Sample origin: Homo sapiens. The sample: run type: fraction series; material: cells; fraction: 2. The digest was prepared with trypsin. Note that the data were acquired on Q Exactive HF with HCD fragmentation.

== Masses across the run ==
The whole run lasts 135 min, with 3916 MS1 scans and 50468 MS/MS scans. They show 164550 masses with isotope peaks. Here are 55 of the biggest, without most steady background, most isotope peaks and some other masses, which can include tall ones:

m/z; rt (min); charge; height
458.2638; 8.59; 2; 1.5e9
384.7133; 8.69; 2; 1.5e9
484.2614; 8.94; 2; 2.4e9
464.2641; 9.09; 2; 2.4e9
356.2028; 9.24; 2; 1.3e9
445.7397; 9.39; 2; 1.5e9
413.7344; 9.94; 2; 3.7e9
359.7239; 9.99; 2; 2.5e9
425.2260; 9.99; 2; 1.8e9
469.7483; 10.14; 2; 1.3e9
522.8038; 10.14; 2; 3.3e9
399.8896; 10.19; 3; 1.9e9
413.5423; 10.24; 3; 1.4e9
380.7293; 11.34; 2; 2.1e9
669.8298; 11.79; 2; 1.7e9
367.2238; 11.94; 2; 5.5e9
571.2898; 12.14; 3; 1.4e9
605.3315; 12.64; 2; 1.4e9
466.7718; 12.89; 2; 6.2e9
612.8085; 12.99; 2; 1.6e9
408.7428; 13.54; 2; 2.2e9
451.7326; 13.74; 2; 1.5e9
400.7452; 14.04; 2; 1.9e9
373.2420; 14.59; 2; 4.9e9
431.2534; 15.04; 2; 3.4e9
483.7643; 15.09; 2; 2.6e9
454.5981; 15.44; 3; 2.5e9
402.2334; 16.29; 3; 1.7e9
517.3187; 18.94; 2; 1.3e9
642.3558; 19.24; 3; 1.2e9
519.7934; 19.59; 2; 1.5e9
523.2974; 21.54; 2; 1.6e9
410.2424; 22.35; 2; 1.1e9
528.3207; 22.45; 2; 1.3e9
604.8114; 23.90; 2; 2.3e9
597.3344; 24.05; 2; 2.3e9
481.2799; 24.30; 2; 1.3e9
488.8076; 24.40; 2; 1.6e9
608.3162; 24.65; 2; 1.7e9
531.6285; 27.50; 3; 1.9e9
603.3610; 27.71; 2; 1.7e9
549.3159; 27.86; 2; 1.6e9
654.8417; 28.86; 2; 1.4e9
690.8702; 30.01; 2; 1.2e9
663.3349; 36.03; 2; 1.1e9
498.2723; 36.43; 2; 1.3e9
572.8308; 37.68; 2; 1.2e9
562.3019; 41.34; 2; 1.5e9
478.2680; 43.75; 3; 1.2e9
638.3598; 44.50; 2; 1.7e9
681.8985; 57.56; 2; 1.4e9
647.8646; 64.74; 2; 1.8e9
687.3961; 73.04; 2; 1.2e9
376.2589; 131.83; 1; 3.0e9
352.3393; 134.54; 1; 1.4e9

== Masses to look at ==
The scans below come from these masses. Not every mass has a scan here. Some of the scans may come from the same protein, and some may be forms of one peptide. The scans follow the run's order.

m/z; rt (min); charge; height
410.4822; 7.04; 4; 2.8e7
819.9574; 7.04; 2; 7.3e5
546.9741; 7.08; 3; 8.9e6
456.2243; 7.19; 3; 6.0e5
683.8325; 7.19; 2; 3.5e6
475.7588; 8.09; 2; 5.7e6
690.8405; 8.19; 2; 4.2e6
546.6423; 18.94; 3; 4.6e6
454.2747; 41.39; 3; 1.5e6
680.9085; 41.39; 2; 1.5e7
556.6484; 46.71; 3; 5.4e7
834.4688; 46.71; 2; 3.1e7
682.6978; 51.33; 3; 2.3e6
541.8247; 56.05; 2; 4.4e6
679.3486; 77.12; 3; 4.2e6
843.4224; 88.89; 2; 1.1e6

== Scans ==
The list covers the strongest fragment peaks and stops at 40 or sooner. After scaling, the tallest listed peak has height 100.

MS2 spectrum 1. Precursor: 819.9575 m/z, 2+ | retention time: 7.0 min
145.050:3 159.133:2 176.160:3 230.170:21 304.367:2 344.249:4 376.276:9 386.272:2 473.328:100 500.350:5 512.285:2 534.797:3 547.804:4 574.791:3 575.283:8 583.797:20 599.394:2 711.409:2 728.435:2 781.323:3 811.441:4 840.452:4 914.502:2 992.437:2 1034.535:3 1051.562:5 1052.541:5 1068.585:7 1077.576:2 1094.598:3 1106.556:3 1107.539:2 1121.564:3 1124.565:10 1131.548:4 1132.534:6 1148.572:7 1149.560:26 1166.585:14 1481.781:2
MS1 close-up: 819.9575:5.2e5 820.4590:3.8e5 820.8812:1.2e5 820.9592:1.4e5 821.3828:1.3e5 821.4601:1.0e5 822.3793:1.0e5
Best hit: [+229.1629]-RRGEEGHDPK[+229.1629] (firm, 99%)
Annotated peaks: 376.276 y1 +K[+229.1629], 473.328 y2 +P, 386.272 b1 +[+229.1629]-R, 599.394 b3 +RG, 728.435 b4 +E, 914.502 b6 +EG, 1051.562 b7 +H, 1166.585 b8 +D, 583.797 b8++, 711.409 b4-NH3, 840.452 b5-NH3, 1034.535 b7-NH3, 1148.572 b8-H2O, 1149.560 b8-NH3, 574.791 b8-H2O++, 575.283 b8-NH3++, 811.441 prec-NH3++, 230.170 whole tag

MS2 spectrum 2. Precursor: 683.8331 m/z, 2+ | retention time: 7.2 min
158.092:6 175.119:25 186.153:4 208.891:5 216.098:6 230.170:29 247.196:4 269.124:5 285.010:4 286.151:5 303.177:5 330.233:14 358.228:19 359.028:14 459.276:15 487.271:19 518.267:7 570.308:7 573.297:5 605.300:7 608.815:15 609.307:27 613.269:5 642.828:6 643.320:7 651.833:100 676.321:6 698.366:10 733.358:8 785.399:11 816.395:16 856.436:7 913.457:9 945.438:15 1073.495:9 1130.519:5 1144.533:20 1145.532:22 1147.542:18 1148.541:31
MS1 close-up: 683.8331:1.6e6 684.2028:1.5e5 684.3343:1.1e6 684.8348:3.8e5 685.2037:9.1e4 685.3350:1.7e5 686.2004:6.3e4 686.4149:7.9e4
Best hit: [+229.1629]-QEM[+15.9949]QSAGSQR (firm, 99%)
Annotated peaks: 175.119 y1 +R, 303.177 y2 +Q, 518.267 y5 +AGS, 605.300 y6 +S, 733.358 y7 +Q, 358.228 b1 +[+229.1629]-Q, 487.271 b2 +E, 158.092 y1-NH3, 286.151 y2-NH3, 816.395 y8-CH4SO, 945.438 y9-CH4SO, 570.308 b3-CH4SO, 698.366 b4-CH4SO, 785.399 b5-CH4SO, 856.436 b6-CH4SO, 913.457 b7-CH4SO, 330.233 a1, 459.276 a2, 651.833 prec-CH4SO++, 216.098 internal SAG, 230.170 whole tag

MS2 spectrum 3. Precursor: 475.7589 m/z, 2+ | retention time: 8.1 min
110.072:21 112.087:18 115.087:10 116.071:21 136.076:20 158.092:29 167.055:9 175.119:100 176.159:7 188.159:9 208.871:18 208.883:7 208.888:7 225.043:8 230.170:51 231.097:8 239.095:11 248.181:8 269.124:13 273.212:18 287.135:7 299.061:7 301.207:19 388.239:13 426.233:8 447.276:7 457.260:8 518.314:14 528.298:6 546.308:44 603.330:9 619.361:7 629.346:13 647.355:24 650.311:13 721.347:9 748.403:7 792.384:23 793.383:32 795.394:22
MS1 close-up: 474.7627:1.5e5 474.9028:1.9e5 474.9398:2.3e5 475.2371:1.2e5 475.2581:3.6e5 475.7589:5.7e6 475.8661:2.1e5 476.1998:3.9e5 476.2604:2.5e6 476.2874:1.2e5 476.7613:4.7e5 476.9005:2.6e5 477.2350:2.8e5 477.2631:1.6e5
Best hit: [+229.1629]-ASSATER (firm, 99%)
Annotated peaks: 175.119 y1 +R, 650.311 y6, 301.207 b1 +[+229.1629]-A, 388.239 b2 +S, 546.308 b4 +SA, 647.355 b5 +T, 158.092 y1-NH3, 287.135 y2-NH3, 457.260 b3-H2O, 528.298 b4-H2O, 629.346 b5-H2O, 273.212 a1, 447.276 a3, 518.314 a4, 619.361 a5, 231.097 internal TE, 112.087 Imm-R-NH3, 230.170 whole tag

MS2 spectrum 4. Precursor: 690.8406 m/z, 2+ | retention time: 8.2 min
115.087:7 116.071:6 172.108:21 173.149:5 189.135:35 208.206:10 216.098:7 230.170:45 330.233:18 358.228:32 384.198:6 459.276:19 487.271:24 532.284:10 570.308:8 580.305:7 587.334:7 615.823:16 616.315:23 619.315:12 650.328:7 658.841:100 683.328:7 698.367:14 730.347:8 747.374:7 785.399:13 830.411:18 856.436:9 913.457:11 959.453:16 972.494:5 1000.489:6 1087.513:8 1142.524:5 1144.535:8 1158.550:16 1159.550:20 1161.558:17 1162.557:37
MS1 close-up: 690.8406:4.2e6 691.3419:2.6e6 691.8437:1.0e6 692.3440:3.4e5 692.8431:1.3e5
Against scan 2, the neutral mass is about 14.02 Da heavier. The peaks in common include that scan's b1 and b2. Moved by the same mass: scan 2's y1 to 189.135, y5 to 532.284, y6 to 619.315, y7 to 747.374.
Best hit: [+229.1629]-QEM[+15.9949]QSAGSQR[+14.0157] (good, 90%)
Annotated peaks: 189.135 y1 +R[+14.0157], 532.284 y5, 619.315 y6 +S, 747.374 y7 +Q, 358.228 b1 +[+229.1629]-Q, 487.271 b2 +E, 172.108 y1-NH3, 730.347 y7-NH3, 830.411 y8-CH4SO, 570.308 b3-CH4SO, 698.367 b4-CH4SO, 785.399 b5-CH4SO, 856.436 b6-CH4SO, 913.457 b7-CH4SO, 959.453 b7-H2O, 1000.489 b8-CH4SO, 330.233 a1, 459.276 a2, 658.841 prec-CH4SO++, 216.098 internal SAG, 230.170 whole tag

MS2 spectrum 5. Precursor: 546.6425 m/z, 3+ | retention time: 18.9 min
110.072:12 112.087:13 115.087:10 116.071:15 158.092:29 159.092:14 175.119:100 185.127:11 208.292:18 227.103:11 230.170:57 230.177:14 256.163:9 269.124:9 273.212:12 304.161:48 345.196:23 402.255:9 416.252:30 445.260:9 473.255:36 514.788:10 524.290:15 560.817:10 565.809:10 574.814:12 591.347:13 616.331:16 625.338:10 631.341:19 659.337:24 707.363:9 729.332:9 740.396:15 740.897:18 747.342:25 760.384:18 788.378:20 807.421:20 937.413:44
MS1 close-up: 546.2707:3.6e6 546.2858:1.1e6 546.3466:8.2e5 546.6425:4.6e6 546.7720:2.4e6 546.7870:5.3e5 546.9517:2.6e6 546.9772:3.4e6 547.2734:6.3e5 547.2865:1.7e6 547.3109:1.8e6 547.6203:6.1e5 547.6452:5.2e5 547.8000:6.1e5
Best hit: [+229.1629]-K[+229.1629]EN[+0.9840]SETTLTR (firm, 98%)
Annotated peaks: 175.119 y1 +R, 591.347 y5, 807.421 y7 +SE, 416.252 b3++ +[+229.1629]-K[+229.1629]EN[+0.9840], 524.290 b5++ +SE, 574.814 b6++ +T, 625.338 b7++ +T, 158.092 y1-NH3, 565.809 b6-H2O++, 616.331 b7-H2O++, 112.087 Imm-R-NH3, 230.170 whole tag

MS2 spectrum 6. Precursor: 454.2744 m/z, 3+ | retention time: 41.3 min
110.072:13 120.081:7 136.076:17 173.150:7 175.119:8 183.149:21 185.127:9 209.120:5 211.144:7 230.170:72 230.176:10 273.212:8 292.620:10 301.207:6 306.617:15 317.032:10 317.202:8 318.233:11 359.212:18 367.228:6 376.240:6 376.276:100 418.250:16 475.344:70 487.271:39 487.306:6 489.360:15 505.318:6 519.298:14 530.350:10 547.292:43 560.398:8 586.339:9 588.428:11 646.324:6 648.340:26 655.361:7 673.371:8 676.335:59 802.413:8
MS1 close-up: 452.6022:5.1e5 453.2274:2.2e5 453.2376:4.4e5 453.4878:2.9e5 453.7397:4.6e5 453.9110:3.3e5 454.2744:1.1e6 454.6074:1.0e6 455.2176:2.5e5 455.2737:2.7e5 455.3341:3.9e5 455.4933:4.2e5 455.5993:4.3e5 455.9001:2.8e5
Best hit: [+229.1629]-STEEPIVK[+229.1629] (firm, 99%)
Annotated peaks: 376.276 y1 +K[+229.1629], 475.344 y2 +V, 588.428 y3 +I, 317.202 b1 +[+229.1629]-S, 418.250 b2 +T, 547.292 b3 +E, 676.335 b4 +E, 519.298 a3, 648.340 a4, 183.149 internal PI-CO, 211.144 internal PI, 230.170 whole tag

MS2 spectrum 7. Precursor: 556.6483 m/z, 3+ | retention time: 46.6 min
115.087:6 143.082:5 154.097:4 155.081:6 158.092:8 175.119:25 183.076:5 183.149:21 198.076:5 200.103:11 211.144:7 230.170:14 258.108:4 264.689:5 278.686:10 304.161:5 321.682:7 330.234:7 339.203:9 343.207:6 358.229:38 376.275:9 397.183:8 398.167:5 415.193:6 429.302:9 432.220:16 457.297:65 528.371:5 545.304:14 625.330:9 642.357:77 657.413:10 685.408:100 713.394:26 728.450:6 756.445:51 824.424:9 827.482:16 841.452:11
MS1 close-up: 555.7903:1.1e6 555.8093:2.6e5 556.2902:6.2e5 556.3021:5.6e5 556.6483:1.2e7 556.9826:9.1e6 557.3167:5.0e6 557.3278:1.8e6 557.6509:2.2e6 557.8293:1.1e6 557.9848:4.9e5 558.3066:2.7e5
Best hit: [+229.1629]-QVVEAAQAPIQER (firm, 99%)
Annotated peaks: 175.119 y1 +R, 304.161 y2 +E, 432.220 y3 +Q, 545.304 y4 +I, 642.357 y5 +P, 321.682 y5++, 713.394 y6 +A, 841.452 y7 +Q, 358.229 b1 +[+229.1629]-Q, 457.297 b2 +V, 685.408 b4 +VE, 756.445 b5 +A, 827.482 b6 +A, 158.092 y1-NH3, 415.193 y3-NH3, 625.330 y5-NH3, 824.424 y7-NH3, 330.234 a1, 429.302 a2, 528.371 a3, 657.413 a4, 728.450 a5, 115.087 internal AA-CO, 143.082 internal AA, 183.149 internal PI-CO, 200.103 internal AQ, 211.144 internal PI, 258.108 internal QE, 339.203 internal PIQ, 230.170 whole tag

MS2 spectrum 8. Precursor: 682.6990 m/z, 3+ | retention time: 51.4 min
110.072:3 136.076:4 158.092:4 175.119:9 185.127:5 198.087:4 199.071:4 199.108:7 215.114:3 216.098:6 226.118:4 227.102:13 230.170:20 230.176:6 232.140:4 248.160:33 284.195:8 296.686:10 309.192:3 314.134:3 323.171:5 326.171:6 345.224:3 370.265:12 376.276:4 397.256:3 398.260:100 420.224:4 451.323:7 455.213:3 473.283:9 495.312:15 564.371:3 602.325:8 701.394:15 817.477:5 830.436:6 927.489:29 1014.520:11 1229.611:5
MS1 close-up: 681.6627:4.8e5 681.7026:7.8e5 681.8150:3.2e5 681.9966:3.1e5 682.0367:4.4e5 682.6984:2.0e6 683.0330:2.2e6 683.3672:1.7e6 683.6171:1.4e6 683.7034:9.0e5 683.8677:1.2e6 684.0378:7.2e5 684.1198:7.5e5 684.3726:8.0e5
Best hit: [+229.1629]-PAPPPQSQSPEVEQLGR (firm, 99%)
Annotated peaks: 175.119 y1 +R, 232.140 y2 +G, 345.224 y3 +L, 473.283 y4 +Q, 602.325 y5 +E, 701.394 y6 +V, 830.436 y7 +E, 927.489 y8 +P, 1014.520 y9 +S, 1229.611 y11 +SQ, 398.260 b2 +[+229.1629]-PA, 495.312 b3 +P, 817.477 b6 +PPQ, 158.092 y1-NH3, 215.114 y2-NH3, 370.265 a2, 198.087 internal QS-H2O, 199.108 internal PE-CO, 216.098 internal QS, 226.118 internal PQ, 227.102 internal PE, 314.134 internal SPE, 323.171 internal PPQ, 326.171 internal PEV, 420.224 internal PPPQ, 455.213 internal PEVE, 230.170 whole tag

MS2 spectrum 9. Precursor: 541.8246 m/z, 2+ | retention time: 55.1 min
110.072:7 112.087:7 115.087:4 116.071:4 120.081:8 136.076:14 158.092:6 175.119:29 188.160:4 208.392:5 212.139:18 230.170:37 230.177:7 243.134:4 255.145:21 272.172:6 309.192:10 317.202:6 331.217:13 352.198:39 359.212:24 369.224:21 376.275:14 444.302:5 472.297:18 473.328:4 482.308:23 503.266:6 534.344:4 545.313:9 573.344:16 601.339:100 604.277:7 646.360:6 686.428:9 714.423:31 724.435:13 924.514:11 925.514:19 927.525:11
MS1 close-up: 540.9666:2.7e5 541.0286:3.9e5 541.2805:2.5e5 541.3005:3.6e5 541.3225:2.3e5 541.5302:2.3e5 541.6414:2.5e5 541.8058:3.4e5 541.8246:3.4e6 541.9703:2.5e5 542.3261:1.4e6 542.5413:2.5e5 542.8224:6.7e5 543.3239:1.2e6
Best hit: [+229.1629]-ELEIPPR (firm, 99%)
Annotated peaks: 175.119 y1 +R, 272.172 y2 +P, 369.224 y3 +P, 482.308 y4 +I, 724.435 y6 +LE, 359.212 b1 +[+229.1629]-E, 472.297 b2 +L, 601.339 b3 +E, 714.423 b4 +I, 158.092 y1-NH3, 255.145 y2-NH3, 352.198 y3-NH3, 331.217 a1, 444.302 a2, 573.344 a3, 686.428 a4, 243.134 internal LE, 112.087 Imm-R-NH3, 230.170 whole tag

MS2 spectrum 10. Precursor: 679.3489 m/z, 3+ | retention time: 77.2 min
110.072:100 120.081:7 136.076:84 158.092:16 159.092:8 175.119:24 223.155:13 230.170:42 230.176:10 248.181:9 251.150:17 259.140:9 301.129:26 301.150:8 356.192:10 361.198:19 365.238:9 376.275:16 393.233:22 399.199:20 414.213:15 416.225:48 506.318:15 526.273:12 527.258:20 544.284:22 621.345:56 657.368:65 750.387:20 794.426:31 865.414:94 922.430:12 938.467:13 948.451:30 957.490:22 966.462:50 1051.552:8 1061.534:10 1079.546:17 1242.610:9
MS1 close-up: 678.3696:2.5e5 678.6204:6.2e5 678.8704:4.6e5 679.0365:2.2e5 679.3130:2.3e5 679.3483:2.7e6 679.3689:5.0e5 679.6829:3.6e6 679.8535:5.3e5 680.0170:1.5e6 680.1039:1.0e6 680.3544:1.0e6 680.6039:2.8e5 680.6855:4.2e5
Best hit: [+229.1629]-YLDEDTIYHLQPSGR (firm, 99%)
Annotated peaks: 175.119 y1 +R, 416.225 y4 +PSG, 544.284 y5 +Q, 657.368 y6 +L, 794.426 y7 +H, 957.490 y8 +Y, 393.233 b1 +[+229.1629]-Y, 506.318 b2 +L, 621.345 b3 +D, 750.387 b4 +E, 865.414 b5 +D, 966.462 b6 +T, 1079.546 b7 +I, 1242.610 b8 +Y, 158.092 y1-NH3, 399.199 y4-NH3, 526.273 y5-H2O, 527.258 y5-NH3, 948.451 b6-H2O, 1061.534 b7-H2O, 365.238 a1, 938.467 a6, 1051.552 a7, 223.155 internal HL-CO, 251.150 internal HL, 301.129 internal YH, 414.213 internal IYH, 110.072 Imm-H, 136.076 Imm-Y, 230.170 whole tag

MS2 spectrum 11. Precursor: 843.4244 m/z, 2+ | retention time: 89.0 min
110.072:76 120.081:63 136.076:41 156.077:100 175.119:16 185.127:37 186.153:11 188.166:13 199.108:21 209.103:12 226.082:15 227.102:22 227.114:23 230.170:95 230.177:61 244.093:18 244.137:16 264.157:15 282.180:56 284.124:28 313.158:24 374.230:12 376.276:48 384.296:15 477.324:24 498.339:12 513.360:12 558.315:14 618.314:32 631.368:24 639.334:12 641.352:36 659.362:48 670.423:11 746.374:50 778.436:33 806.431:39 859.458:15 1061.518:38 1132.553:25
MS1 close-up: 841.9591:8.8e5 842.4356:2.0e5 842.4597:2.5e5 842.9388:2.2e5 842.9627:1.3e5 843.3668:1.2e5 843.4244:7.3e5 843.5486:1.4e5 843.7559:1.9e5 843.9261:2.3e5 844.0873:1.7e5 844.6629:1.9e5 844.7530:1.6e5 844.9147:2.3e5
Best hit: [+229.1629]-IC[+57.0215]DQISDAVLDAH (firm, 99%)
Annotated peaks: 156.077 y1 +H, 227.114 y2 +A, 618.314 b3 +[+229.1629]-IC[+57.0215]D, 746.374 b4 +Q, 859.458 b5 +I, 1061.518 b7 +SD, 1132.553 b8 +A, 209.103 y2-H2O, 110.072 Imm-H, 230.170 whole tag

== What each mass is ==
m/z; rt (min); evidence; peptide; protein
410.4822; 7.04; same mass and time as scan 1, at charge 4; [+229.1629]-RRGEEGHDPK[+229.1629]; HNRNPA3
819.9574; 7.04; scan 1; [+229.1629]-RRGEEGHDPK[+229.1629]; HNRNPA3
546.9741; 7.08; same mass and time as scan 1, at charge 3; [+229.1629]-RRGEEGHDPK[+229.1629]; HNRNPA3
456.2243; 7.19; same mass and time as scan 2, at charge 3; [+229.1629]-QEM[+15.9949]QSAGSQR; HNRNPA3
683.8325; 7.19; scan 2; [+229.1629]-QEM[+15.9949]QSAGSQR; HNRNPA3
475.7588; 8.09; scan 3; [+229.1629]-ASSATER; LAD1 (or a close relative)
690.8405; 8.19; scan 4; [+229.1629]-QEM[+15.9949]QSAGSQR[+14.0157]; HNRNPA3
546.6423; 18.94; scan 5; [+229.1629]-K[+229.1629]EN[+0.9840]SETTLTR; LAD1
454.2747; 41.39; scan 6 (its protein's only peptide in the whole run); [+229.1629]-STEEPIVK[+229.1629]; CUL3 (rests on one peptide)
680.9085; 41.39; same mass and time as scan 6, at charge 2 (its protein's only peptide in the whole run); [+229.1629]-STEEPIVK[+229.1629]; CUL3 (rests on one peptide)
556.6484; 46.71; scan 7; [+229.1629]-QVVEAAQAPIQER; LAD1
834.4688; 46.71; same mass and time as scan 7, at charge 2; [+229.1629]-QVVEAAQAPIQER; LAD1
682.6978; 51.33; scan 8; [+229.1629]-PAPPPQSQSPEVEQLGR; NUP98
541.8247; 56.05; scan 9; [+229.1629]-ELEIPPR; LAD1
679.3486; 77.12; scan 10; [+229.1629]-YLDEDTIYHLQPSGR; MAT2A
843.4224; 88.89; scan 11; [+229.1629]-IC[+57.0215]DQISDAVLDAH; MAT2A (or a close relative)

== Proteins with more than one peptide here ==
- Scans 1, 2 and 4: 2 peptides of Heterogeneous nuclear ribonucleoprotein A3 (HNRNPA3, P51991). These scans cover residues 20-29 and 205-214 of its 378 residues.
- Scans 3, 5, 7 and 9: 4 peptides of Ladinin-1 (LAD1, O00515). These scans cover residues 100-112, 137-143, 382-391 and 496-502 of its 517 residues. 1 of the peptides could also come from a close relative.
- Scans 10 and 11: 2 peptides of S-adenosylmethionine synthase isoform type-2 (MAT2A, P31153). These scans cover residues 33-45 and 235-249 of its 395 residues. 1 of the peptides could also come from a close relative.